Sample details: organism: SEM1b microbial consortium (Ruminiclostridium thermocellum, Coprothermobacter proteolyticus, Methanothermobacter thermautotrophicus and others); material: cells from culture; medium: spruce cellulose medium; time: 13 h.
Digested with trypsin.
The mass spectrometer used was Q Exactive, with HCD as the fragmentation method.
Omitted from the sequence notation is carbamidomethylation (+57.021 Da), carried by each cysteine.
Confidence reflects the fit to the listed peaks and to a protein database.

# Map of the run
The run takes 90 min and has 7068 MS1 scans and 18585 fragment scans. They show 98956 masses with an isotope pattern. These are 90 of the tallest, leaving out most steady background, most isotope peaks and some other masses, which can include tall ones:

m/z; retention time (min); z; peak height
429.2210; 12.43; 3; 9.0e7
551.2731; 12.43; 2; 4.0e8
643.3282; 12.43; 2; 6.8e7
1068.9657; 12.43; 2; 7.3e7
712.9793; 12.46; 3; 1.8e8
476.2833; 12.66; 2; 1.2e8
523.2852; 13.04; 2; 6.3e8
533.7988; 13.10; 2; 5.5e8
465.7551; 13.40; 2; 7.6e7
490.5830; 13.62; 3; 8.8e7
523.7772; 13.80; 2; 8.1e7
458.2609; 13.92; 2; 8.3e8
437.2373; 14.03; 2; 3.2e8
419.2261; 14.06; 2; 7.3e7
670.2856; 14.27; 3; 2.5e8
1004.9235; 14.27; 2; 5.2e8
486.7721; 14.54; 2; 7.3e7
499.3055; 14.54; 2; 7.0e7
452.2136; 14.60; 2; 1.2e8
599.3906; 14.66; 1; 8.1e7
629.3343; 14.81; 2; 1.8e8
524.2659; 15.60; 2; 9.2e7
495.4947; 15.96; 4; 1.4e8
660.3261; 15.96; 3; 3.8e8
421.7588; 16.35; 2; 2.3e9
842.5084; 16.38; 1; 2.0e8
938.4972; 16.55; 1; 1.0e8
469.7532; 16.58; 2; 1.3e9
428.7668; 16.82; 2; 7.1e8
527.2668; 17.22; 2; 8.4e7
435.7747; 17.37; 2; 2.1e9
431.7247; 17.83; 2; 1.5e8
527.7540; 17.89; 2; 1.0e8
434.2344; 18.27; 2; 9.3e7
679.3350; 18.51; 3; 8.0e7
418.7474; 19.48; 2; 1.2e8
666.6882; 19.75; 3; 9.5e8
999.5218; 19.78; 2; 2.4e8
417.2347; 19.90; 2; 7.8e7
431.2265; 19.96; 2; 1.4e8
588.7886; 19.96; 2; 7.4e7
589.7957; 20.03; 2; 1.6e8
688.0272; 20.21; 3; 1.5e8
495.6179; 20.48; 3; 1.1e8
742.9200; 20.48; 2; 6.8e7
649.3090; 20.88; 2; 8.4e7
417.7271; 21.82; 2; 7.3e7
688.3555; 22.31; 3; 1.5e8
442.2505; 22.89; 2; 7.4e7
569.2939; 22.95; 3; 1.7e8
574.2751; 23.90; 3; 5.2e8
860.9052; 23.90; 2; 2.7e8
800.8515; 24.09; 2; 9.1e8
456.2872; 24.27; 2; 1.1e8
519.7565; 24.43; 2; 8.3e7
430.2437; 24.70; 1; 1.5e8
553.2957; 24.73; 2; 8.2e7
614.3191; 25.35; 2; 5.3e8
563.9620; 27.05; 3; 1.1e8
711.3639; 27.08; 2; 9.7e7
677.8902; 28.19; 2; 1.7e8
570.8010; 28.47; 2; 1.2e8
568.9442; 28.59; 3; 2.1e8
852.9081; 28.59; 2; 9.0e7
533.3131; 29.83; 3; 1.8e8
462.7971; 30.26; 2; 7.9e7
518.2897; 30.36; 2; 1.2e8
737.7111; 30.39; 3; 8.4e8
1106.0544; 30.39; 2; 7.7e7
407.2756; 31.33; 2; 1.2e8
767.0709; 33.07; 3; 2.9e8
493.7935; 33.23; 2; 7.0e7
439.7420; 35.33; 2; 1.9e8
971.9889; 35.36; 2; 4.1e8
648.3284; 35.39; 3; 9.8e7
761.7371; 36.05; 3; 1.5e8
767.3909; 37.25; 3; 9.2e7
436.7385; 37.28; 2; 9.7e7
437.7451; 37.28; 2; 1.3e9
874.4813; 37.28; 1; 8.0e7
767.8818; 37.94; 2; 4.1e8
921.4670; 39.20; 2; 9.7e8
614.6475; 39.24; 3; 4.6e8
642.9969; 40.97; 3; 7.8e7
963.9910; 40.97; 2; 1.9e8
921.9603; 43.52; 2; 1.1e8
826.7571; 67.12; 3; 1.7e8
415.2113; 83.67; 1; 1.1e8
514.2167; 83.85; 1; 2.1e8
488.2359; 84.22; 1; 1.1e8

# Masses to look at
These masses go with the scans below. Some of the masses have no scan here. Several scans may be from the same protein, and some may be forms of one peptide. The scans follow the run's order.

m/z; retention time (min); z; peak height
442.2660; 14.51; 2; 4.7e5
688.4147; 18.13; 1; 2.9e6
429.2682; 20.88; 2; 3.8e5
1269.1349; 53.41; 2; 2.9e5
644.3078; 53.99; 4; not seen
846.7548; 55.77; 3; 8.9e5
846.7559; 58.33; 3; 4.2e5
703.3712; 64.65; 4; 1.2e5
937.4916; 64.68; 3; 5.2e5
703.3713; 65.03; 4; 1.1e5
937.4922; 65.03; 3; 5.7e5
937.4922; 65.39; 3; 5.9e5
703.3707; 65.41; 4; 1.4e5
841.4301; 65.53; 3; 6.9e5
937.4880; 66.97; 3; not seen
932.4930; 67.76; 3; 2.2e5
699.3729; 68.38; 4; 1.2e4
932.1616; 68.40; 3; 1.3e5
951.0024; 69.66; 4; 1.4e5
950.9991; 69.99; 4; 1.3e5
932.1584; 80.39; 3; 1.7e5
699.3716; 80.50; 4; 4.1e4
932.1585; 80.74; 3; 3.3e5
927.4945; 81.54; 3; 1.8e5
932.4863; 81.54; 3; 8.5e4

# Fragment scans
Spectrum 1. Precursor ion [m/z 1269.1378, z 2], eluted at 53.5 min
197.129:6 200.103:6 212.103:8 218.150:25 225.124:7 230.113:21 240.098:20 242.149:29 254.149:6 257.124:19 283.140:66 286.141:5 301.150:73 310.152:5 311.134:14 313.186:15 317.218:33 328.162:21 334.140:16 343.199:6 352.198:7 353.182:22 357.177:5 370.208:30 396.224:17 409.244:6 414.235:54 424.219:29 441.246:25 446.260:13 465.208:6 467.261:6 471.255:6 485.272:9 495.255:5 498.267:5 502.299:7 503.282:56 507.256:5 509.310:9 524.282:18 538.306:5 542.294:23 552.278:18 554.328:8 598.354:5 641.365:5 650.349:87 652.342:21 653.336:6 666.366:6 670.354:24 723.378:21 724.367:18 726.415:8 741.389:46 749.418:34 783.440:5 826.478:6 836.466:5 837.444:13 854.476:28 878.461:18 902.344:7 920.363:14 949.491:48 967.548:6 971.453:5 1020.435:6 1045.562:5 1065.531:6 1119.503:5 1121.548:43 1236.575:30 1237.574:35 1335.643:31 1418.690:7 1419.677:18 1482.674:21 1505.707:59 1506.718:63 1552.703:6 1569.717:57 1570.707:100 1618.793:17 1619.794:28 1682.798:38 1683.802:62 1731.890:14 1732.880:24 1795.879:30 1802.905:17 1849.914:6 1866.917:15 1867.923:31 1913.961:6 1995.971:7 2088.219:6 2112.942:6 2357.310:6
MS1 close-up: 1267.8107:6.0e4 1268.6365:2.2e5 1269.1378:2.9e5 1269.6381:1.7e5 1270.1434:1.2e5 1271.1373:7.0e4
Peptide: ATKLQEALLSM[Oxidation]VDGDAEVFGEVAK
Conf.: strong
From: Methenyltetrahydrofolate cyclohydrolase (TEPIRE1_0602, U4QC37, Tepidanaerobacter acetatoxydans)
Assignments:
m/z 218.150: y2+
m/z 286.141: int(GEV)
m/z 317.218: y3+
m/z 334.140: int(SM[Oxidation]V)
m/z 357.177: int(GEVA)
m/z 446.260: y4+
m/z 485.272: y5-H2O+
m/z 503.282: y5+
m/z 650.349: y6+
m/z 749.418: y7+
m/z 878.461: y8+
m/z 949.491: y9+
m/z 1121.548: y11+
m/z 1236.575: y12+
m/z 1237.574: y12+ isotope
m/z 1335.643: y13+
m/z 1482.674: y14+
m/z 1505.707: y15-CH4SO+
m/z 1506.718: y15-CH4SO+ isotope
m/z 1569.717: y15+
m/z 1618.793: y16-CH4SO+
m/z 1619.794: y16-CH4SO+ isotope
m/z 1682.798: y16+
m/z 1683.802: y16+ isotope
m/z 1731.890: y17-CH4SO+
m/z 1732.880: y17-CH4SO+ isotope
m/z 1795.879: y17+
m/z 1802.905: y18-CH4SO+
m/z 1866.917: y18+
m/z 1867.923: y18+ isotope
m/z 1995.971: y19+

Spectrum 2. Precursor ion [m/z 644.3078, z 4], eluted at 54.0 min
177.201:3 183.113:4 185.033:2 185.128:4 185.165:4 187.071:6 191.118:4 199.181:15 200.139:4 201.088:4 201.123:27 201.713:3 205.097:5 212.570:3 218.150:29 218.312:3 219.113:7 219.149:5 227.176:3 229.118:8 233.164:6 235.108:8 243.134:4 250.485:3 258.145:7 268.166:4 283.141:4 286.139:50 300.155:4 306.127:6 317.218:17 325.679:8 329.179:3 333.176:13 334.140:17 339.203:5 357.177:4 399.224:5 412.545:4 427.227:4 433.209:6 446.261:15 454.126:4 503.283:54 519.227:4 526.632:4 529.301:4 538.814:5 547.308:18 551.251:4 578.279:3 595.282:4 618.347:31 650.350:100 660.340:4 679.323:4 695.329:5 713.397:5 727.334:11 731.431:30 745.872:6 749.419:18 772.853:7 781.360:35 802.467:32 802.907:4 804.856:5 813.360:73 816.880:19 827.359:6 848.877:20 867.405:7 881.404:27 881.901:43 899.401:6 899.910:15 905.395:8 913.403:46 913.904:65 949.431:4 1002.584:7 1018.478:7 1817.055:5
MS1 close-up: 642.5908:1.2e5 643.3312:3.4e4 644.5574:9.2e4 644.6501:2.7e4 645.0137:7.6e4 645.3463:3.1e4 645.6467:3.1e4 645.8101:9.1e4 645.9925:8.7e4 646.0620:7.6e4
Peptide: ATKLQEALLSMVDGDAEVFGEVAK plus an iron(III) ion in place of three protons (+52.911 Da), site not determined
Conf.: weak
From: Methenyltetrahydrofolate cyclohydrolase (TEPIRE1_0602, U4QC37, Tepidanaerobacter acetatoxydans), if the peptide is right
Assignments:
m/z 200.139: y2-H2O+
m/z 201.123: y2-NH3+
m/z 218.150: y2+
m/z 286.139: int(GEV)
m/z 300.155: int(AEV)
m/z 317.218: y3+
m/z 325.679: y6++
m/z 334.140: int(FGE)
m/z 357.177: int(GEVA)
m/z 433.209: int(EVFG)
m/z 446.261: y4+
m/z 503.283: y5+
m/z 650.350: y6+
m/z 727.334: b13++
m/z 749.419: y7+
m/z 813.360: b15++
m/z 848.877: b16++
m/z 913.403: b17++
m/z 913.904: b17++ isotope

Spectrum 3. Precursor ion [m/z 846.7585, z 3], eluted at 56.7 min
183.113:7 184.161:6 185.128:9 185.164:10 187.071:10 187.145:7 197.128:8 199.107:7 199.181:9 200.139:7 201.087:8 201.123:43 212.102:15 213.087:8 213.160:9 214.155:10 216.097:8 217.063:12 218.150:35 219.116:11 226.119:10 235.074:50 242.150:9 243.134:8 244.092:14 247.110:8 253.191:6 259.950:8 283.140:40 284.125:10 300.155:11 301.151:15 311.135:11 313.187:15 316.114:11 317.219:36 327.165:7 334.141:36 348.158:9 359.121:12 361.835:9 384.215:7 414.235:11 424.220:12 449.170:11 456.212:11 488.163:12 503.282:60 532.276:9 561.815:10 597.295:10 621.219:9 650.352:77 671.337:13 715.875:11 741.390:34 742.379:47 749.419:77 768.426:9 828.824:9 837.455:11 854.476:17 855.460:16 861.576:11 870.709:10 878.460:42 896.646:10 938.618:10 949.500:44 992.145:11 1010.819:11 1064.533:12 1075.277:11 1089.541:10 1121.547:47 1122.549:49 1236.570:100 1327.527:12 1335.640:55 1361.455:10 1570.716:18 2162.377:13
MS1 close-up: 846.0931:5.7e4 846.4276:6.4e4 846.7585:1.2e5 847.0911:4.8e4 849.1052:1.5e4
Relative to scan 1, the neutral mass is about 0.99 Da heavier. The peaks in common include scan 1's y5+, y6+, y7+, y8+, y9+, y11+, y12+ and y13+.
Peptide: ATKLQ[Deamidated]EALLSM[Oxidation]VDGDAEVFGEVAK
Conf.: moderate
Other candidates: ATKLQEALLSM[Oxidation]VDGDAEVFGEVAK picked at isotope +1 (very weak)
Deamidation and a 13C precursor both add about 1 Da.
From: Methenyltetrahydrofolate cyclohydrolase (TEPIRE1_0602, U4QC37, Tepidanaerobacter acetatoxydans)
Assignments, taking the likeliest candidate:
m/z 185.128: int(AL)
m/z 187.071: int(DA)
m/z 200.139: y2-H2O+
m/z 201.087: int(EA)
m/z 201.123: y2-NH3+
m/z 217.063: int(SM[Oxidation]-H2O)
m/z 218.150: y2+
m/z 219.116: int(M[Oxidation]V-CO)
m/z 235.074: int(SM[Oxidation])
m/z 243.134: int(LQ[Deamidated])
m/z 244.092: int(GDA)
m/z 247.110: int(M[Oxidation]V)
m/z 300.155: int(AEV)
m/z 316.114: int(DAE)
m/z 317.219: y3+
m/z 334.141: int(SM[Oxidation]V)
m/z 348.158: int(LSM[Oxidation])
m/z 359.121: int(DGDA)
m/z 449.170: int(SM[Oxidation]VD)
m/z 503.282: y5+
m/z 650.352: y6+
m/z 749.419: y7+
m/z 878.460: y8+
m/z 949.500: y9+
m/z 1064.533: y10+
m/z 1121.547: y11+
m/z 1122.549: y11+ isotope
m/z 1236.570: y12+
m/z 1335.640: y13+

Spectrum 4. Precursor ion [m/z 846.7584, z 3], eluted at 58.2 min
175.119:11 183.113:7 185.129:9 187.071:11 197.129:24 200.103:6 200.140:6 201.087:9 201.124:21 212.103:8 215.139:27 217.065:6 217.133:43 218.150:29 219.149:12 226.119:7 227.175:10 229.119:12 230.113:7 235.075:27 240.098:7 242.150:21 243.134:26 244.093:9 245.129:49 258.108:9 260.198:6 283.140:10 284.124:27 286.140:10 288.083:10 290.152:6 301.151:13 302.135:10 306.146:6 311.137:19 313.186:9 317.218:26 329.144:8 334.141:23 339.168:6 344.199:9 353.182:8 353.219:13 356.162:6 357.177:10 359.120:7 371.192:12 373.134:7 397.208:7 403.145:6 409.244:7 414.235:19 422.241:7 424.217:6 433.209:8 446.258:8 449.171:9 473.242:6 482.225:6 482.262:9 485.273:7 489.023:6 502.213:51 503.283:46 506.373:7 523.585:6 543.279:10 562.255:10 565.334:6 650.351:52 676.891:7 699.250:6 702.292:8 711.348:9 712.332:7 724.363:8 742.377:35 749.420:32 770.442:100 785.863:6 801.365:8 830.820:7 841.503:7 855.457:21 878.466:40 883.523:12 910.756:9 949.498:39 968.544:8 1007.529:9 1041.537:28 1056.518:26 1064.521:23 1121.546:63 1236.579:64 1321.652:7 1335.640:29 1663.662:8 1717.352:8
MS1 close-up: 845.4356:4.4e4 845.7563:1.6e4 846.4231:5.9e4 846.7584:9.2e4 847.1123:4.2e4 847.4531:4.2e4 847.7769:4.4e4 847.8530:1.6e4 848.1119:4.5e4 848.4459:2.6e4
Relative to scan 1, this peptide measures about 0.99 Da heavier. Recurring here: that scan's y5+, y6+, y7+, y8+, y9+, y11+, y12+ and y13+.
Peptide: ATKLQ[Deamidated]EALLSM[Oxidation]VDGDAEVFGEVAK
Conf.: moderate
Other candidates: ATKLQEALLSM[Oxidation]VDGDAEVFGEVAK picked at isotope +1 (very weak)
Deamidation and a 13C precursor both add about 1 Da.
From: Methenyltetrahydrofolate cyclohydrolase (TEPIRE1_0602, U4QC37, Tepidanaerobacter acetatoxydans)
Assignments, taking the likeliest candidate:
m/z 200.140: y2-H2O+
m/z 201.124: y2-NH3+
m/z 218.150: y2+
m/z 244.093: int(GDA)
m/z 286.140: int(GEV)
m/z 288.083: int(DGD)
m/z 317.218: y3+
m/z 334.141: int(SM[Oxidation]V)
m/z 357.177: int(GEVA)
m/z 359.120: int(DGDA)
m/z 373.134: int(GDAE)
m/z 433.209: int(EVFG)
m/z 446.258: y4+
m/z 449.171: int(SM[Oxidation]VD)
m/z 485.273: y5-H2O+
m/z 503.283: y5+
m/z 650.351: y6+
m/z 749.420: y7+
m/z 878.466: y8+
m/z 949.498: y9+
m/z 1064.521: y10+
m/z 1121.546: y11+
m/z 1236.579: y12+
m/z 1335.640: y13+

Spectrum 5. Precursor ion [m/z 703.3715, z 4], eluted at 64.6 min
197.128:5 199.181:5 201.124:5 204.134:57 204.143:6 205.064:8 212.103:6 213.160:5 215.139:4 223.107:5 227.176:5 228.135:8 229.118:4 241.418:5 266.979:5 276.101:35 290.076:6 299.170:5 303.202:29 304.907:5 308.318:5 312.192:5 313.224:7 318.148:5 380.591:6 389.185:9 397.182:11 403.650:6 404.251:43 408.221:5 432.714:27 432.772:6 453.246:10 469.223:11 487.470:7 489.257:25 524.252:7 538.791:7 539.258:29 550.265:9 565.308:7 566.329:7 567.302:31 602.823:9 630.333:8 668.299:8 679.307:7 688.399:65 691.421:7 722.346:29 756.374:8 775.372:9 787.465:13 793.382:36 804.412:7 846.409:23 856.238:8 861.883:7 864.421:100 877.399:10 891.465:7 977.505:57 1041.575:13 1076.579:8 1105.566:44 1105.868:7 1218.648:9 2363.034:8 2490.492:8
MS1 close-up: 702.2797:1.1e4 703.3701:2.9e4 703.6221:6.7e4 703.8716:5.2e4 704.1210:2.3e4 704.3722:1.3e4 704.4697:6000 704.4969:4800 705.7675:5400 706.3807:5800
Peptide: EPVPGGGGAAALVGAIGM[Oxidation]ALGNM[Oxidation]VGNLTVGK
Conf.: strong
From: Methenyltetrahydrofolate cyclohydrolase (TEPIRE1_0602, U4QC37, Tepidanaerobacter acetatoxydans)
Assignments:
m/z 197.128: int(PV)
m/z 201.124: int(TV)
m/z 204.134: y2+
m/z 205.064: int(GM[Oxidation])
m/z 212.103: int(PGG)
m/z 213.160: int(LV)
m/z 215.139: int(LT)
m/z 228.135: int(NL)
m/z 276.101: int(GM[Oxidation]A)
m/z 299.170: int(GAIG)
m/z 303.202: y3+
m/z 318.148: int(IGM[Oxidation])
m/z 389.185: int(AIGM[Oxidation])
m/z 397.182: int(PGGGGA)
m/z 404.251: y4+
m/z 408.221: int(PVPGG)
m/z 688.399: y7+
m/z 722.346: b9+
m/z 775.372: b10-H2O+
m/z 787.465: y8+
m/z 793.382: b10+
m/z 846.409: b11-H2O+
m/z 864.421: b11+
m/z 977.505: b12+
m/z 1076.579: b13+
m/z 1105.566: y11+
m/z 1218.648: y12+

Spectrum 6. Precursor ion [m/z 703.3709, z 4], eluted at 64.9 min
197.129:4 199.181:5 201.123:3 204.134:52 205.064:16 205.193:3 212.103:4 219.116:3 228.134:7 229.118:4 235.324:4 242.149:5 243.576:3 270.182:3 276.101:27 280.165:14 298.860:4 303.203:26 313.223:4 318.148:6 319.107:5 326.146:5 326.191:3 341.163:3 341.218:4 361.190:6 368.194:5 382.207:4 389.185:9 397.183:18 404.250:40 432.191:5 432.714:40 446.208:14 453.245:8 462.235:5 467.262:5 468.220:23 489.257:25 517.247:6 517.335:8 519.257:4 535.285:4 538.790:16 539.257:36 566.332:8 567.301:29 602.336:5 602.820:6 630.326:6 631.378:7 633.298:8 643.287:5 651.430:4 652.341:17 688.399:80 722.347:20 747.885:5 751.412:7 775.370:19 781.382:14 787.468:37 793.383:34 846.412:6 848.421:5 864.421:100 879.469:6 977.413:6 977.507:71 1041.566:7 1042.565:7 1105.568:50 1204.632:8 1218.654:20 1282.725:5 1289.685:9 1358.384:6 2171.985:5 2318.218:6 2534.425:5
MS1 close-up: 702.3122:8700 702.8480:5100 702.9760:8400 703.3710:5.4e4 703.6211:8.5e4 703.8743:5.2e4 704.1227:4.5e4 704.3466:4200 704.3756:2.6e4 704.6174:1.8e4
Same precursor as scan 5 and at about the same time. The peaks in common include that scan's b12+, y2+, y3+, y4+, y7+, y8+, y11+ and y12+.
Peptide: EPVPGGGGAAALVGAIGM[Oxidation]ALGNM[Oxidation]VGNLTVGK
Conf.: very strong
From: Methenyltetrahydrofolate cyclohydrolase (TEPIRE1_0602, U4QC37, Tepidanaerobacter acetatoxydans)
Assignments:
m/z 197.129: int(PV)
m/z 201.123: int(TV)
m/z 204.134: y2+
m/z 205.064: int(GM[Oxidation])
m/z 212.103: int(PGG)
m/z 228.134: int(NL)
m/z 242.149: int(GAI)
m/z 270.182: int(LVG)
m/z 276.101: int(GM[Oxidation]A)
m/z 303.203: y3+
m/z 318.148: int(IGM[Oxidation])
m/z 319.107: int(GNM[Oxidation])
m/z 326.146: int(PGGGG)
m/z 341.218: int(ALVG)
m/z 389.185: int(AIGM[Oxidation])
m/z 397.183: int(PGGGGA)
m/z 404.250: y4+
m/z 432.191: int(LGNM[Oxidation])
m/z 462.235: b5-H2O+
m/z 517.335: y5+
m/z 519.257: b6-H2O+
m/z 631.378: y6+
m/z 633.298: b8-H2O+
m/z 688.399: y7+
m/z 722.347: b9+
m/z 775.370: b10-H2O+
m/z 787.468: y8+
m/z 793.383: b10+
m/z 846.412: b11-H2O+
m/z 864.421: b11+
m/z 977.507: b12+
m/z 1041.566: y11-CH4SO+
m/z 1042.565: y11-CH4SO+ isotope
m/z 1105.568: y11+
m/z 1204.632: b15+
m/z 1218.654: y12+
m/z 1289.685: y13+

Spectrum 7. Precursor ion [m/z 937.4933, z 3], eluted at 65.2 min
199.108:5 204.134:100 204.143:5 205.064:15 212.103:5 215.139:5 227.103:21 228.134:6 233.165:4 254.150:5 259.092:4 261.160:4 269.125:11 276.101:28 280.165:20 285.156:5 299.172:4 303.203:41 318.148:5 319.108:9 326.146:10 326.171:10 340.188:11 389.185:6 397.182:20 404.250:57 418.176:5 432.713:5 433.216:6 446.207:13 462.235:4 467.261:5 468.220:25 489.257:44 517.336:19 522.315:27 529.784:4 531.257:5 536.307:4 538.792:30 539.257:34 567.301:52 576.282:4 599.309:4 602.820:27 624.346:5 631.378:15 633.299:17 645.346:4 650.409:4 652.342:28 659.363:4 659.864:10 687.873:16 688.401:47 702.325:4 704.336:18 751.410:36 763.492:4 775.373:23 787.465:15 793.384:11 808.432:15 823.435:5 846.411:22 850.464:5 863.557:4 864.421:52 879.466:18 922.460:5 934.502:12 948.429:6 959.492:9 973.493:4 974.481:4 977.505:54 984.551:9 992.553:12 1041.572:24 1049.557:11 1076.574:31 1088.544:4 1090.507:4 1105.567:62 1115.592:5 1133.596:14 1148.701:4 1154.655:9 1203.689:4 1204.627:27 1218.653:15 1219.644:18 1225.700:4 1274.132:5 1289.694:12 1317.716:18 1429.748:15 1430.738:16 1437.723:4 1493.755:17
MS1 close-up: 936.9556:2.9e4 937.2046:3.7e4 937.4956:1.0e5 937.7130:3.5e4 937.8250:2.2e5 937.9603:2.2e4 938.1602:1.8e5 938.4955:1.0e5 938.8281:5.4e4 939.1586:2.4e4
Same neutral mass as scan 5, at another charge. Shared peaks include that scan's b13+, y2+, y3+, y4+, y7+, y8+, y11+ and y12+.
Peptide: EPVPGGGGAAALVGAIGM[Oxidation]ALGNM[Oxidation]VGNLTVGK
Conf.: very strong
From: Methenyltetrahydrofolate cyclohydrolase (TEPIRE1_0602, U4QC37, Tepidanaerobacter acetatoxydans)
Assignments:
m/z 199.108: a2+
m/z 204.134: y2+
m/z 205.064: int(GM[Oxidation])
m/z 212.103: int(PGG)
m/z 215.139: int(LT)
m/z 227.103: b2+
m/z 228.134: int(NL)
m/z 254.150: int(VPG)
m/z 269.125: int(PGGG)
m/z 276.101: int(GM[Oxidation]A)
m/z 285.156: int(LGN)
m/z 299.172: int(GAIG)
m/z 303.203: y3+
m/z 318.148: int(IGM[Oxidation])
m/z 319.108: int(GNM[Oxidation])
m/z 326.146: int(PGGGG)
m/z 326.171: b3+
m/z 389.185: int(AIGM[Oxidation])
m/z 397.182: int(PGGGGA)
m/z 404.250: y4+
m/z 418.176: int(GNM[Oxidation]V)
m/z 462.235: b5-H2O+
m/z 517.336: y5+
m/z 576.282: b7-H2O+
m/z 631.378: y6+
m/z 633.299: b8-H2O+
m/z 645.346: y13++
m/z 688.401: y7+
m/z 704.336: b9-H2O+
m/z 775.373: b10-H2O+
m/z 787.465: y8+
m/z 793.384: b10+
m/z 846.411: b11-H2O+
m/z 864.421: b11+
m/z 934.502: y9+
m/z 959.492: b12-H2O+
m/z 977.505: b12+
m/z 984.551: y10-CH4SO+
m/z 1041.572: y11-CH4SO+
m/z 1076.574: b13+
m/z 1088.544: y11-NH3+
m/z 1105.567: y11+
m/z 1115.592: b14-H2O+
m/z 1133.596: b14+
m/z 1154.655: y12-CH4SO+
m/z 1204.627: b15+
m/z 1218.653: y12+
m/z 1289.694: y13+
m/z 1317.716: b16+
m/z 1429.748: y15-CH4SO+
m/z 1493.755: y15+

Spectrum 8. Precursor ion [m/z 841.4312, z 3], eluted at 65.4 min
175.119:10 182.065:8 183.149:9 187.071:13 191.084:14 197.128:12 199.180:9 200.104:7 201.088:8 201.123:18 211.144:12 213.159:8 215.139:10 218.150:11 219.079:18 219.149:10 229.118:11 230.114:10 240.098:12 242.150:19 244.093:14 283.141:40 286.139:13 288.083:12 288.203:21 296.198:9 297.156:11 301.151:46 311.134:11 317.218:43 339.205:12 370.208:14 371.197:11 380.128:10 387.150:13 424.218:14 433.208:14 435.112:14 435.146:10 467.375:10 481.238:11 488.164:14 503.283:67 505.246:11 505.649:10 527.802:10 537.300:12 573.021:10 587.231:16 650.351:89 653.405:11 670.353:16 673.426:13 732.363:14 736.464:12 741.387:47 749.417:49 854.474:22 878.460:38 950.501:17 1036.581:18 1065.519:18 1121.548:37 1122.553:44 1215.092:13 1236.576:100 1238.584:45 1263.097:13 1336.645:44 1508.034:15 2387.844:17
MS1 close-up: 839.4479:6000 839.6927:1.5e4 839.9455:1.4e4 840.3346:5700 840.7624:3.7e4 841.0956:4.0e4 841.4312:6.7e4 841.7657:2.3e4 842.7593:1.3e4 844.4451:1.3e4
Peptide: ATKLQEALLSMVDGDAEVFGEVAK picked at isotope +1
Conf.: weak
Other candidates: ATKLQ[Deamidated]EALLSMVDGDAEVFGEVAK (very weak)
Deamidation and a 13C precursor both add about 1 Da.
From: Methenyltetrahydrofolate cyclohydrolase (TEPIRE1_0602, U4QC37, Tepidanaerobacter acetatoxydans)
Assignments, taking the likeliest candidate:
m/z 201.123: y2-NH3+
m/z 218.150: y2+
m/z 244.093: int(GDA)
m/z 286.139: int(GEV)
m/z 288.083: int(DGD)
m/z 317.218: y3+
m/z 387.150: int(VDGD)
m/z 433.208: int(EVFG)
m/z 503.283: y5+
m/z 650.351: y6+
m/z 749.417: y7+
m/z 878.460: y8+
m/z 1121.548: y11+
m/z 1122.553: y11+ isotope
m/z 1236.576: y12+

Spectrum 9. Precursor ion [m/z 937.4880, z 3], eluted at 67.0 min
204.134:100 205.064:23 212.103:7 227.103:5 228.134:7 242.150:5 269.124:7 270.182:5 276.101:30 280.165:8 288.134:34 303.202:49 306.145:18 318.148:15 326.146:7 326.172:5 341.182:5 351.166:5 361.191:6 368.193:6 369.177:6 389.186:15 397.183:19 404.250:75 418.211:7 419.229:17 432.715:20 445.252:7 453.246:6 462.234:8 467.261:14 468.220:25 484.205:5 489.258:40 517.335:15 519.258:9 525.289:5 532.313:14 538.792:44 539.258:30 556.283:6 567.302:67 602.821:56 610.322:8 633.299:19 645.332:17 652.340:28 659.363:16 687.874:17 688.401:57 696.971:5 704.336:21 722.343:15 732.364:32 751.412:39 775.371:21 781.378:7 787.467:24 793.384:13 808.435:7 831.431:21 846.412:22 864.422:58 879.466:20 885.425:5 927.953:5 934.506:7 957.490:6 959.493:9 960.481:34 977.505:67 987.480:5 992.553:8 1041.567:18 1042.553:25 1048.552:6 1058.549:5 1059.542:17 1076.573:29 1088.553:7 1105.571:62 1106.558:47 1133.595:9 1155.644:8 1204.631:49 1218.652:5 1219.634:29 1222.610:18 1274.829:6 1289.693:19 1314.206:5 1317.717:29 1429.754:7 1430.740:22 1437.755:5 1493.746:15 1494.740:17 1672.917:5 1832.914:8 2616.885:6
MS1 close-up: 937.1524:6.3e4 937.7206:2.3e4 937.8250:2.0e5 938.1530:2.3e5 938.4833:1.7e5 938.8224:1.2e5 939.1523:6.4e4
Same neutral mass as scan 6, in a different charge state, but 2 min later. The peaks in common include that scan's y3+, y4+, y5+, y7+, y8+, y11+, y12+ and y13+.
Peptide: EPVPGGGGAAALVGAIGM[Oxidation]ALGNM[Oxidation]VGNLTVGK
Conf.: strong
Other candidates: PEVPGGGGAAALVGAIGM[Oxidation]ALGNM[Oxidation]VGNLTVGK (very weak)
The peaks leave doubt about the order of one residue pair.
From: Methenyltetrahydrofolate cyclohydrolase (TEPIRE1_0602, U4QC37, Tepidanaerobacter acetatoxydans)
Assignments, taking the likeliest candidate:
m/z 204.134: y2+
m/z 205.064: int(GM[Oxidation])
m/z 212.103: int(PGG)
m/z 227.103: b2+
m/z 228.134: int(NL)
m/z 242.150: int(GAI)
m/z 269.124: int(PGGG)
m/z 270.182: int(LVG)
m/z 276.101: int(GM[Oxidation]A)
m/z 303.202: y3+
m/z 318.148: int(IGM[Oxidation])
m/z 326.146: int(PGGGG)
m/z 326.172: b3+
m/z 389.186: int(AIGM[Oxidation])
m/z 397.183: int(PGGGGA)
m/z 404.250: y4+
m/z 462.234: b5-H2O+
m/z 517.335: y5+
m/z 519.258: b6-H2O+
m/z 633.299: b8-H2O+
m/z 688.401: y7+
m/z 704.336: b9-H2O+
m/z 722.343: b9+
m/z 775.371: b10-H2O+
m/z 787.467: y8+
m/z 793.384: b10+
m/z 846.412: b11-H2O+
m/z 864.422: b11+
m/z 934.506: y9+
m/z 959.493: b12-H2O+
m/z 977.505: b12+
m/z 1041.567: y11-CH4SO+
m/z 1048.552: y10+
m/z 1076.573: b13+
m/z 1105.571: y11+
m/z 1133.595: b14+
m/z 1204.631: b15+
m/z 1218.652: y12+
m/z 1289.693: y13+
m/z 1317.717: b16+
m/z 1429.754: y15-CH4SO+
m/z 1493.746: y15+
m/z 1494.740: y15+ isotope

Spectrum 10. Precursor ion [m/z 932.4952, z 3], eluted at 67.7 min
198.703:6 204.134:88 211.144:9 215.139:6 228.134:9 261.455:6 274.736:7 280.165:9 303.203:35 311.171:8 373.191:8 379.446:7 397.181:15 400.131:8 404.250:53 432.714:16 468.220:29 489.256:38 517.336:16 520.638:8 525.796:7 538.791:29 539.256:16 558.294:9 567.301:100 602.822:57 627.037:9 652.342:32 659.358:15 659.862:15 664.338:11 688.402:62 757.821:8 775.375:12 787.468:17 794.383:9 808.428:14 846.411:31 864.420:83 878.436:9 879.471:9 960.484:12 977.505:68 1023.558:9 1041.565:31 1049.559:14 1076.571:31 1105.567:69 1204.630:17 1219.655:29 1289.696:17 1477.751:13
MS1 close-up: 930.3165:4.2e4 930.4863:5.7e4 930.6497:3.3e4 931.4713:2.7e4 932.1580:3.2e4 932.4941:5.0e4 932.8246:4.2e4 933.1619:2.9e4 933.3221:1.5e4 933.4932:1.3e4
Peptide: EPVPGGGGAAALVGAIGMALGNM[Oxidation]VGNLTVGK picked at isotope +1
Conf.: strong
Other candidates: PEVPGGGGAAALVGAIGMALGNM[Oxidation]VGNLTVGK picked at isotope +1 (very weak)
The peaks leave doubt about the order of one residue pair.
From: Methenyltetrahydrofolate cyclohydrolase (TEPIRE1_0602, U4QC37, Tepidanaerobacter acetatoxydans)
Assignments, taking the likeliest candidate:
m/z 204.134: y2+
m/z 215.139: int(LT)
m/z 228.134: int(NL)
m/z 303.203: y3+
m/z 311.171: int(VPGG)
m/z 373.191: int(AIGM)
m/z 397.181: int(PGGGGA)
m/z 404.250: y4+
m/z 517.336: y5+
m/z 688.402: y7+
m/z 775.375: b10-H2O+
m/z 787.468: y8+
m/z 846.411: b11-H2O+
m/z 864.420: b11+
m/z 977.505: b12+
m/z 1041.565: y11-CH4SO+
m/z 1076.571: b13+
m/z 1105.567: y11+
m/z 1204.630: b15+
m/z 1289.696: y13+
m/z 1477.751: y15+

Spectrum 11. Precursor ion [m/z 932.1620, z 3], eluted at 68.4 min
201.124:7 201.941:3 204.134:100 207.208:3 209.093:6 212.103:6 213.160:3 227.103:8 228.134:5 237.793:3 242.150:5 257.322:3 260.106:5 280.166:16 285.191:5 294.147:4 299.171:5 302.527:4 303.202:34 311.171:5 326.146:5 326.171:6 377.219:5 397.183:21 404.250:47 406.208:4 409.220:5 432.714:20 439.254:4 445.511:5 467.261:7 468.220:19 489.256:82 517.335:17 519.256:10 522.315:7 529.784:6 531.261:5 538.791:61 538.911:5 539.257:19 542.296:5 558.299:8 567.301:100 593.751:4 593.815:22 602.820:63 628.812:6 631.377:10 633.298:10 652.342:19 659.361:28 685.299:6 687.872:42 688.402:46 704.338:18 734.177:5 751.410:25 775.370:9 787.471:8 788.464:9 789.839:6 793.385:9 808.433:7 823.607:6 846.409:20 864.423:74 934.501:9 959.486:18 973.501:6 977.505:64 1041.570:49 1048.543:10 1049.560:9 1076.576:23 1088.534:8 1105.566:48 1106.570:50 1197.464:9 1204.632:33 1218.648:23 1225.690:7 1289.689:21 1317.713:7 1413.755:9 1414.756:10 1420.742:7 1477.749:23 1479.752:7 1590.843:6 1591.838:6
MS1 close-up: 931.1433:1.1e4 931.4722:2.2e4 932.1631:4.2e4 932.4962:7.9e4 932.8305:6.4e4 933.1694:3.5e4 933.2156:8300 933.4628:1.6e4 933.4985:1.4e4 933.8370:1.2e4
Relative to scan 9, this peptide measures about 15.98 Da lighter. The peaks in common include that scan's y5+, y7+, y8+, y9+, y10+, y11+, y12+ and y13+. Moved by the same mass: scan 9's y15+ to 1477.749.
Peptide: EPVPGGGGAAALVGAIGMALGNM[Oxidation]VGNLTVGK
Conf.: very strong
From: Methenyltetrahydrofolate cyclohydrolase (TEPIRE1_0602, U4QC37, Tepidanaerobacter acetatoxydans)
Assignments:
m/z 201.124: int(TV)
m/z 204.134: y2+
m/z 209.093: b2-H2O+
m/z 212.103: int(PGG)
m/z 213.160: int(LV)
m/z 227.103: b2+
m/z 228.134: int(NL)
m/z 242.150: int(GAI)
m/z 260.106: int(GMA)
m/z 285.191: y3-H2O+
m/z 299.171: int(GAIG)
m/z 303.202: y3+
m/z 311.171: int(VPGG)
m/z 326.146: int(PGGGG)
m/z 326.171: b3+
m/z 397.183: int(PGGGGA)
m/z 404.250: y4+
m/z 517.335: y5+
m/z 519.256: b6-H2O+
m/z 631.377: y6+
m/z 633.298: b8-H2O+
m/z 688.402: y7+
m/z 704.338: b9-H2O+
m/z 775.370: b10-H2O+
m/z 787.471: y8+
m/z 793.385: b10+
m/z 846.409: b11-H2O+
m/z 864.423: b11+
m/z 934.501: y9+
m/z 959.486: b12-H2O+
m/z 977.505: b12+
m/z 1041.570: y11-CH4SO+
m/z 1048.543: y10+
m/z 1076.576: b13+
m/z 1088.534: y11-NH3+
m/z 1105.566: y11+
m/z 1106.570: y11+ isotope
m/z 1204.632: b15+
m/z 1218.648: y12+
m/z 1225.690: y13-CH4SO+
m/z 1289.689: y13+
m/z 1317.713: b16+
m/z 1413.755: y15-CH4SO+
m/z 1414.756: y15-CH4SO+ isotope
m/z 1477.749: y15+
m/z 1590.843: y16+
m/z 1591.838: y16+ isotope

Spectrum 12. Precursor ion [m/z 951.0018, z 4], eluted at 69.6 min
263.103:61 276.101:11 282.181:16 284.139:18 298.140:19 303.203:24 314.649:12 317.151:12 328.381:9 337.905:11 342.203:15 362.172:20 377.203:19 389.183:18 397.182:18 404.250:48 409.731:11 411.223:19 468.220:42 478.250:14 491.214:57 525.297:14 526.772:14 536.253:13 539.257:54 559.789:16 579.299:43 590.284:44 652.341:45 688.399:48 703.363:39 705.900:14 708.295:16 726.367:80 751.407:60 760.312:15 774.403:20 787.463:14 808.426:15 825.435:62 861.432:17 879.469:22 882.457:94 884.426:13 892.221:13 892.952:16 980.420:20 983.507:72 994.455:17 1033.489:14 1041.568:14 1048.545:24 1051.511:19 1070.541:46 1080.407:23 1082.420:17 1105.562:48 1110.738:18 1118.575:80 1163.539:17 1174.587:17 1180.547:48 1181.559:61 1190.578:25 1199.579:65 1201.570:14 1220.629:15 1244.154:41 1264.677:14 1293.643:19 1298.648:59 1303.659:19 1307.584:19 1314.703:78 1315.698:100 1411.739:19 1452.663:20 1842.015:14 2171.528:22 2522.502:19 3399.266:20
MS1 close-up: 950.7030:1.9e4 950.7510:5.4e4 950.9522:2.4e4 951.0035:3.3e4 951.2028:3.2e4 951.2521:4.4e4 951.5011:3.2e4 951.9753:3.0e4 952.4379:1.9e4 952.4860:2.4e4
Peptide: DFVEVLSSKEPVPGGGGAAALVGAIGMALGNM[Oxidation]VGNLTVGK picked at isotope +2
Conf.: strong
From: Methenyltetrahydrofolate cyclohydrolase (TEPIRE1_0602, U4QC37, Tepidanaerobacter acetatoxydans)
Assignments:
m/z 263.103: b2+
m/z 303.203: y3+
m/z 362.172: b3+
m/z 404.250: y4+
m/z 491.214: b4+
m/z 590.284: b5+
m/z 688.399: y7+
m/z 703.363: b6+
m/z 787.463: y8+
m/z 1041.568: y11-CH4SO+
m/z 1048.545: y10+
m/z 1105.562: y11+

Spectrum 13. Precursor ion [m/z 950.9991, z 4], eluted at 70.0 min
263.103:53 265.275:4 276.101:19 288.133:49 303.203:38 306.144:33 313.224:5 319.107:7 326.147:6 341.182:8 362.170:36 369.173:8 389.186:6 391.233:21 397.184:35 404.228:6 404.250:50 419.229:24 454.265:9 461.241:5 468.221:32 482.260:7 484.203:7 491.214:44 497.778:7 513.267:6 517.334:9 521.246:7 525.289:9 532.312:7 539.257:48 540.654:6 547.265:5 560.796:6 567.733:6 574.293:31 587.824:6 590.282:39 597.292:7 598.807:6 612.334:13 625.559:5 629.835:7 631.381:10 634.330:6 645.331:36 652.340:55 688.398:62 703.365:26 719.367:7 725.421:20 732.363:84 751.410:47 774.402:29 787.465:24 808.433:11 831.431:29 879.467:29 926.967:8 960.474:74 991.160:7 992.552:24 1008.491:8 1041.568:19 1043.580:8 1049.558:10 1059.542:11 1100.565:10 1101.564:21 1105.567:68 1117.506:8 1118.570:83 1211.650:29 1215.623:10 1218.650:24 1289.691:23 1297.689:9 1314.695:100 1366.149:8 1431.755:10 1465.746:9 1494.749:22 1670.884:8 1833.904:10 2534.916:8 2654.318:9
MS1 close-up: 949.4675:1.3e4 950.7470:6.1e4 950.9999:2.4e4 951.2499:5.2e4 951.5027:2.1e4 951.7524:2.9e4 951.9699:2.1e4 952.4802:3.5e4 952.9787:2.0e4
Peptide: DFVEVLSSKEPVPGGGGAAALVGAIGMALGNM[Oxidation]VGNLTVGK picked at isotope +2
Conf.: strong
From: Methenyltetrahydrofolate cyclohydrolase (TEPIRE1_0602, U4QC37, Tepidanaerobacter acetatoxydans)
Assignments:
m/z 263.103: b2+
m/z 303.203: y3+
m/z 319.107: int(GNM[Oxidation])
m/z 326.147: int(PGGGG)
m/z 362.170: b3+
m/z 397.184: int(PGGGGA)
m/z 404.250: y4+
m/z 454.265: int(KEPV)
m/z 491.214: b4+
m/z 517.334: y5+
m/z 590.282: b5+
m/z 631.381: y6+
m/z 688.398: y7+
m/z 703.365: b6+
m/z 787.465: y8+
m/z 1041.568: y11-CH4SO+
m/z 1105.567: y11+
m/z 1218.650: y12+
m/z 1289.691: y13+

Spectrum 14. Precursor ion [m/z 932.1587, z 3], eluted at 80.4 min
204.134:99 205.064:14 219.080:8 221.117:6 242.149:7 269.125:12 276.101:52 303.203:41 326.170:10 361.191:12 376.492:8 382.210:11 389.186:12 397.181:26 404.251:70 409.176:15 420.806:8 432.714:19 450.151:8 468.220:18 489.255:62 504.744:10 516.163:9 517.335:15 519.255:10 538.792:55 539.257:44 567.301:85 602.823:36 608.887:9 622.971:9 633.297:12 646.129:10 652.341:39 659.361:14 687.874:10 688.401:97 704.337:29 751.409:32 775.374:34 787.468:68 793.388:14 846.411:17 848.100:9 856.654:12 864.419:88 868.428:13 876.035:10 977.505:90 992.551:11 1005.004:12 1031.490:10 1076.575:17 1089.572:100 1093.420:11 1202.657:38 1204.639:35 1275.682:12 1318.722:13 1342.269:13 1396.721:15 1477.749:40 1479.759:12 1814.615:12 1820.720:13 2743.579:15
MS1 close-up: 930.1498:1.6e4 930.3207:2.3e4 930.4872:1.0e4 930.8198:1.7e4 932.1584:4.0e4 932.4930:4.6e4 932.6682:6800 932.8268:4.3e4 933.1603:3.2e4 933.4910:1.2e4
The same precursor as scan 11, but 12 min later. A modification may sit on another residue here, which would move the fragments between the two sites. Shared peaks include that scan's b15+, y2+, y3+, y4+, y5+, y7+, y8+ and y15+.
Peptide: EPVPGGGGAAALVGAIGM[Oxidation]ALGNMVGNLTVGK
Conf.: very strong
From: Methenyltetrahydrofolate cyclohydrolase (TEPIRE1_0602, U4QC37, Tepidanaerobacter acetatoxydans)
Assignments:
m/z 204.134: y2+
m/z 205.064: int(GM[Oxidation])
m/z 219.080: int(M[Oxidation]A)
m/z 242.149: int(GAI)
m/z 269.125: int(PGGG)
m/z 276.101: int(GM[Oxidation]A)
m/z 303.203: y3+
m/z 326.170: b3+
m/z 389.186: int(AIGM[Oxidation])
m/z 397.181: int(PGGGGA)
m/z 404.251: y4+
m/z 517.335: y5+
m/z 519.255: b6-H2O+
m/z 633.297: b8-H2O+
m/z 688.401: y7+
m/z 704.337: b9-H2O+
m/z 775.374: b10-H2O+
m/z 787.468: y8+
m/z 793.388: b10+
m/z 846.411: b11-H2O+
m/z 864.419: b11+
m/z 977.505: b12+
m/z 1076.575: b13+
m/z 1089.572: y11+
m/z 1202.657: y12+
m/z 1204.639: b15+
m/z 1275.682: y29-H2O++
m/z 1477.749: y15+

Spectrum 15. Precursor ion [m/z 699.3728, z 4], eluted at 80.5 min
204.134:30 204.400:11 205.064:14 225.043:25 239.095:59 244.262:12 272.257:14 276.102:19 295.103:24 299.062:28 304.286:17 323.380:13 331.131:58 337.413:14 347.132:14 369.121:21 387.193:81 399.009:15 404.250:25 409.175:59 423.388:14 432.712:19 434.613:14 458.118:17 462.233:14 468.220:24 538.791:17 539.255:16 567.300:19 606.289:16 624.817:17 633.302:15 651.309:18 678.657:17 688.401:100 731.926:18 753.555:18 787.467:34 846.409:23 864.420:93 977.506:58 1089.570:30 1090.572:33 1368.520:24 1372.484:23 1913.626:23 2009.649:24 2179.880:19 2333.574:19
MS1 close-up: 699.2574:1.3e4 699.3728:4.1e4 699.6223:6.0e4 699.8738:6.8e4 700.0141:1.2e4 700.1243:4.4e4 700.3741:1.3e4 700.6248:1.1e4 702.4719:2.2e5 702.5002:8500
The same neutral mass as scan 11, at another charge, but 12 min later. A modification may sit on another residue here, which would move the fragments between the two sites. Shared peaks include that scan's b11+, b12+, y2+, y4+, y7+ and y8+.
Peptide: EPVPGGGGAAALVGAIGM[Oxidation]ALGNMVGNLTVGK
Conf.: strong
From: Methenyltetrahydrofolate cyclohydrolase (TEPIRE1_0602, U4QC37, Tepidanaerobacter acetatoxydans)
Assignments:
m/z 204.134: y2+
m/z 276.102: int(GM[Oxidation]A)
m/z 404.250: y4+
m/z 462.233: b5-H2O+
m/z 633.302: b8-H2O+
m/z 651.309: b8+
m/z 688.401: y7+
m/z 787.467: y8+
m/z 846.409: b11-H2O+
m/z 864.420: b11+
m/z 977.506: b12+
m/z 1089.570: y11+
m/z 1090.572: y11+ isotope

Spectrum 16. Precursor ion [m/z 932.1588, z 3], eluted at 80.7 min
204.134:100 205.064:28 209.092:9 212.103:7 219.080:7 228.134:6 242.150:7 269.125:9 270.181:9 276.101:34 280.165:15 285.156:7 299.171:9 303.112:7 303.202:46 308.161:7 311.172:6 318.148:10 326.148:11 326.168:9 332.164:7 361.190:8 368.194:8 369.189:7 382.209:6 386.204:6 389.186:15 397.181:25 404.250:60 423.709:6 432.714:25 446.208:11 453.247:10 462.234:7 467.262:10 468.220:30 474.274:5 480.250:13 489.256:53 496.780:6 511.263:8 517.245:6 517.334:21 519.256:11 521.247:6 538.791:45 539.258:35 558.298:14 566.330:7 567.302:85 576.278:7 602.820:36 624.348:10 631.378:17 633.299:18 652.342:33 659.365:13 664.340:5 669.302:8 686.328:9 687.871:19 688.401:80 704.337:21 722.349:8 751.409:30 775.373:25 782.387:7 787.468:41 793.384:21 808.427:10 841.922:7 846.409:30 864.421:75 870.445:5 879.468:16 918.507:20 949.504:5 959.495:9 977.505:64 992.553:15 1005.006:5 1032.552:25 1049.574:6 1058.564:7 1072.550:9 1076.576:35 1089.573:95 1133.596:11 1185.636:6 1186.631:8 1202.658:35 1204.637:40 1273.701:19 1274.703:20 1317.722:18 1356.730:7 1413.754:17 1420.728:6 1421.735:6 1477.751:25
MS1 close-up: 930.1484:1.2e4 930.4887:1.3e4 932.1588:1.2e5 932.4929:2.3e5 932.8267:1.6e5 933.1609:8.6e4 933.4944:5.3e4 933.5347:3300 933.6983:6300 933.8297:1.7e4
Same precursor as scan 14 and at about the same time. The peaks in common include that scan's y3+, y4+, y5+, y7+, y8+, y11+, y12+ and y15+.
Peptide: EPVPGGGGAAALVGAIGM[Oxidation]ALGNMVGNLTVGK
Conf.: very strong
From: Methenyltetrahydrofolate cyclohydrolase (TEPIRE1_0602, U4QC37, Tepidanaerobacter acetatoxydans)
Assignments:
m/z 204.134: y2+
m/z 205.064: int(GM[Oxidation])
m/z 209.092: b2-H2O+
m/z 212.103: int(PGG)
m/z 219.080: int(M[Oxidation]A)
m/z 228.134: int(NL)
m/z 242.150: int(GAI)
m/z 269.125: int(PGGG)
m/z 270.181: int(LVG)
m/z 276.101: int(GM[Oxidation]A)
m/z 285.156: int(LGN)
m/z 299.171: int(GAIG)
m/z 303.112: int(GNM)
m/z 303.202: y3+
m/z 308.161: b3-H2O+
m/z 311.172: int(VPGG)
m/z 318.148: int(IGM[Oxidation])
m/z 326.148: int(PGGGG)
m/z 326.168: b3+
m/z 332.164: int(M[Oxidation]AL)
m/z 386.204: int(GNLT)
m/z 389.186: int(AIGM[Oxidation])
m/z 397.181: int(PGGGGA)
m/z 404.250: y4+
m/z 462.234: b5-H2O+
m/z 480.250: b5+
m/z 517.334: y5+
m/z 519.256: b6-H2O+
m/z 576.278: b7-H2O+
m/z 631.378: y6+
m/z 633.299: b8-H2O+
m/z 688.401: y7+
m/z 704.337: b9-H2O+
m/z 722.349: b9+
m/z 775.373: b10-H2O+
m/z 787.468: y8+
m/z 793.384: b10+
m/z 846.409: b11-H2O+
m/z 864.421: b11+
m/z 918.507: y9+
m/z 959.495: b12-H2O+
m/z 977.505: b12+
m/z 1032.552: y10+
m/z 1058.564: b13-H2O+
m/z 1072.550: y11-NH3+
m/z 1076.576: b13+
m/z 1089.573: y11+
m/z 1133.596: b14+
m/z 1185.636: y12-NH3+
m/z 1186.631: y27++
m/z 1202.658: y12+
m/z 1204.637: b15+
m/z 1273.701: y13+
m/z 1274.703: y13+ isotope
m/z 1317.722: b16+
m/z 1356.730: b17-H2O+
m/z 1413.754: y15-CH4SO+
m/z 1420.728: y14+
m/z 1421.735: y14+ isotope
m/z 1477.751: y15+

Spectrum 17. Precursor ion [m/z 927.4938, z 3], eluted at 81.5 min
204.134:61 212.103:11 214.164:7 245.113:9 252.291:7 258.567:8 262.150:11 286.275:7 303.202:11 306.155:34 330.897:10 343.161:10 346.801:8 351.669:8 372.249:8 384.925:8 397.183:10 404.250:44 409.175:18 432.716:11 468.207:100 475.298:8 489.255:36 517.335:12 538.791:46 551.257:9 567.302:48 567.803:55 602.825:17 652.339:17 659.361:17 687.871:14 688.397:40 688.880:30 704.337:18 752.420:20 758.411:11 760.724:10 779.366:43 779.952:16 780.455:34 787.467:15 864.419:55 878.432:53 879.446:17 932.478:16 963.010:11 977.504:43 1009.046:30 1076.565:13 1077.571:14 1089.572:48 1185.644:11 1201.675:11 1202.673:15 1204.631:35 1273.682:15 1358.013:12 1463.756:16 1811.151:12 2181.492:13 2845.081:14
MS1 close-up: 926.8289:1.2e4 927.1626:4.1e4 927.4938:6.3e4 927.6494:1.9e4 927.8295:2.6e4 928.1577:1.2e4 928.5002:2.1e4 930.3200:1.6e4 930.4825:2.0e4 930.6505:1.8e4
Peptide: EPVPGGGGAAALVGAIGMALGNMVGNLTVGK picked at isotope +2
Conf.: moderate
Other candidates: PEVPGGGGAAALVGAIGMALGNMVGNLTVGK picked at isotope +2 (very weak)
The peaks leave doubt about the order of one residue pair.
From: Methenyltetrahydrofolate cyclohydrolase (TEPIRE1_0602, U4QC37, Tepidanaerobacter acetatoxydans), if the peptide is right
Assignments, taking the likeliest candidate:
m/z 204.134: y2+
m/z 212.103: int(PGG)
m/z 303.202: y3+
m/z 397.183: int(PGGGGA)
m/z 404.250: y4+
m/z 517.335: y5+
m/z 688.397: y7+
m/z 704.337: b9-H2O+
m/z 787.467: y8+
m/z 864.419: b11+
m/z 977.504: b12+
m/z 1076.565: b13+
m/z 1077.571: b13+ isotope
m/z 1089.572: y11+
m/z 1204.631: b15+
m/z 1273.682: y13+

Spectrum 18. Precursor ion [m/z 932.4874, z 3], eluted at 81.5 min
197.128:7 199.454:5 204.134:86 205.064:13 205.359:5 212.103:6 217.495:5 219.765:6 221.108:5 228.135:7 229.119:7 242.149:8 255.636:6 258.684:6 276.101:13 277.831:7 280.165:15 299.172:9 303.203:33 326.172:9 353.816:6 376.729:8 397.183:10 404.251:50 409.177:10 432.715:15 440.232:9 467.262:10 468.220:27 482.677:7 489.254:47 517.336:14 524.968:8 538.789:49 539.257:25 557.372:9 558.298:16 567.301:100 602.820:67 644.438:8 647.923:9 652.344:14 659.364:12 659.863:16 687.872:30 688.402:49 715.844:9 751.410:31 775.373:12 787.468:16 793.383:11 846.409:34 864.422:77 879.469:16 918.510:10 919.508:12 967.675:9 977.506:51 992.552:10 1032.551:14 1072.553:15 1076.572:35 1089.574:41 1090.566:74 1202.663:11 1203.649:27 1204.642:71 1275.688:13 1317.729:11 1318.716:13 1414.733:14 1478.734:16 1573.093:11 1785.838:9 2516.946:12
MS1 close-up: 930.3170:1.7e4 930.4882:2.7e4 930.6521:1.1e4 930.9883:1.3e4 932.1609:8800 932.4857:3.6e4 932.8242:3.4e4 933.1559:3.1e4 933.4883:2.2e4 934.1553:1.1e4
Peptide: PEVPGGGGAAALVGAIGM[Oxidation]ALGN[Deamidated]MVGNLTVGK
Conf.: very weak
Other candidates: EPVPGGGGAAALVGAIGM[Oxidation]ALGN[Deamidated]MVGNLTVGK (very weak); EPVPGGGGAAALVGAIGM[Oxidation]ALGNMVGNLTVGK picked at isotope +1 (very weak)
Assignments, taking the likeliest candidate:
m/z 197.128: int(VP)
m/z 204.134: y2+
m/z 205.064: int(GM[Oxidation])
m/z 212.103: int(PGG)
m/z 228.135: int(NL)
m/z 229.119: int(EV)
m/z 242.149: int(GAI)
m/z 276.101: int(GM[Oxidation]A)
m/z 299.172: int(GAIG)
m/z 303.203: y3+
m/z 326.172: b3+
m/z 397.183: int(PGGGGA)
m/z 404.251: y4+
m/z 517.336: y5+
m/z 688.402: y7+
m/z 775.373: b10-H2O+
m/z 787.468: y8+
m/z 793.383: b10+
m/z 846.409: b11-H2O+
m/z 864.422: b11+
m/z 918.510: y9+
m/z 977.506: b12+
m/z 1072.553: y11-H2O+
m/z 1076.572: b13+
m/z 1090.566: y11+
m/z 1203.649: y12+
m/z 1204.642: b15+
m/z 1317.729: b16+
m/z 1414.733: y15-CH4SO+
m/z 1478.734: y15+

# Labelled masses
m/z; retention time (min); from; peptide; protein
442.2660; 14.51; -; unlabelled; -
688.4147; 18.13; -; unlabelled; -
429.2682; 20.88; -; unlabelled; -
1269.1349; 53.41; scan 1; ATKLQEALLSM[Oxidation]VDGDAEVFGEVAK; Methenyltetrahydrofolate cyclohydrolase (U4QC37)
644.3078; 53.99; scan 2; ATKLQEALLSMVDGDAEVFGEVAK with an iron(III) ion in place of three protons (+52.911 Da) (unlocalised) (only a guess); Methenyltetrahydrofolate cyclohydrolase (U4QC37), if the peptide is right
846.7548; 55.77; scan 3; ATKLQ[Deamidated]EALLSM[Oxidation]VDGDAEVFGEVAK (uncertain); Methenyltetrahydrofolate cyclohydrolase (U4QC37)
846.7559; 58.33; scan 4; ATKLQ[Deamidated]EALLSM[Oxidation]VDGDAEVFGEVAK (uncertain); Methenyltetrahydrofolate cyclohydrolase (U4QC37)
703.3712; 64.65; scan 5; EPVPGGGGAAALVGAIGM[Oxidation]ALGNM[Oxidation]VGNLTVGK; Methenyltetrahydrofolate cyclohydrolase (U4QC37)
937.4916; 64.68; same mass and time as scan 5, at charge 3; EPVPGGGGAAALVGAIGM[Oxidation]ALGNM[Oxidation]VGNLTVGK; Methenyltetrahydrofolate cyclohydrolase (U4QC37)
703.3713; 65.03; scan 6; EPVPGGGGAAALVGAIGM[Oxidation]ALGNM[Oxidation]VGNLTVGK; Methenyltetrahydrofolate cyclohydrolase (U4QC37)
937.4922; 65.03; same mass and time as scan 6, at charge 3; EPVPGGGGAAALVGAIGM[Oxidation]ALGNM[Oxidation]VGNLTVGK; Methenyltetrahydrofolate cyclohydrolase (U4QC37)
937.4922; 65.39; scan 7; EPVPGGGGAAALVGAIGM[Oxidation]ALGNM[Oxidation]VGNLTVGK; Methenyltetrahydrofolate cyclohydrolase (U4QC37)
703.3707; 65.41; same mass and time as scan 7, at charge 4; EPVPGGGGAAALVGAIGM[Oxidation]ALGNM[Oxidation]VGNLTVGK; Methenyltetrahydrofolate cyclohydrolase (U4QC37)
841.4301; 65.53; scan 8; ATKLQEALLSMVDGDAEVFGEVAK picked at isotope +1 (uncertain); Methenyltetrahydrofolate cyclohydrolase (U4QC37)
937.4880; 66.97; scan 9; EPVPGGGGAAALVGAIGM[Oxidation]ALGNM[Oxidation]VGNLTVGK; Methenyltetrahydrofolate cyclohydrolase (U4QC37)
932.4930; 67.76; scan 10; EPVPGGGGAAALVGAIGMALGNM[Oxidation]VGNLTVGK picked at isotope +1; Methenyltetrahydrofolate cyclohydrolase (U4QC37)
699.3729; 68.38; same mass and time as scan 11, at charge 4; EPVPGGGGAAALVGAIGMALGNM[Oxidation]VGNLTVGK; Methenyltetrahydrofolate cyclohydrolase (U4QC37)
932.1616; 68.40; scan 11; EPVPGGGGAAALVGAIGMALGNM[Oxidation]VGNLTVGK; Methenyltetrahydrofolate cyclohydrolase (U4QC37)
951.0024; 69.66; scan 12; DFVEVLSSKEPVPGGGGAAALVGAIGMALGNM[Oxidation]VGNLTVGK picked at isotope +2; Methenyltetrahydrofolate cyclohydrolase (U4QC37)
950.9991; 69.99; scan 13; DFVEVLSSKEPVPGGGGAAALVGAIGMALGNM[Oxidation]VGNLTVGK picked at isotope +2; Methenyltetrahydrofolate cyclohydrolase (U4QC37)
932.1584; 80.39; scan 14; EPVPGGGGAAALVGAIGM[Oxidation]ALGNMVGNLTVGK; Methenyltetrahydrofolate cyclohydrolase (U4QC37)
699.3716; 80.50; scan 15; EPVPGGGGAAALVGAIGM[Oxidation]ALGNMVGNLTVGK; Methenyltetrahydrofolate cyclohydrolase (U4QC37)
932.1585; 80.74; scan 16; EPVPGGGGAAALVGAIGM[Oxidation]ALGNMVGNLTVGK; Methenyltetrahydrofolate cyclohydrolase (U4QC37)
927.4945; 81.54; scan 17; EPVPGGGGAAALVGAIGMALGNMVGNLTVGK picked at isotope +2 (uncertain); Methenyltetrahydrofolate cyclohydrolase (U4QC37), if the peptide is right
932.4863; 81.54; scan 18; PEVPGGGGAAALVGAIGM[Oxidation]ALGN[Deamidated]MVGNLTVGK (only a guess); -

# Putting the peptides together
- Scans 1, 3, 4, 5, 6, 7, 8, 9, 10, 11, 12, 13, 14, 15 and 16: 3 peptides of Methenyltetrahydrofolate cyclohydrolase (TEPIRE1_0602, U4QC37, Tepidanaerobacter acetatoxydans). These scans cover residues 14-53 and 70-93 of its 214 residues. Scans 2 and 17 may belong here too.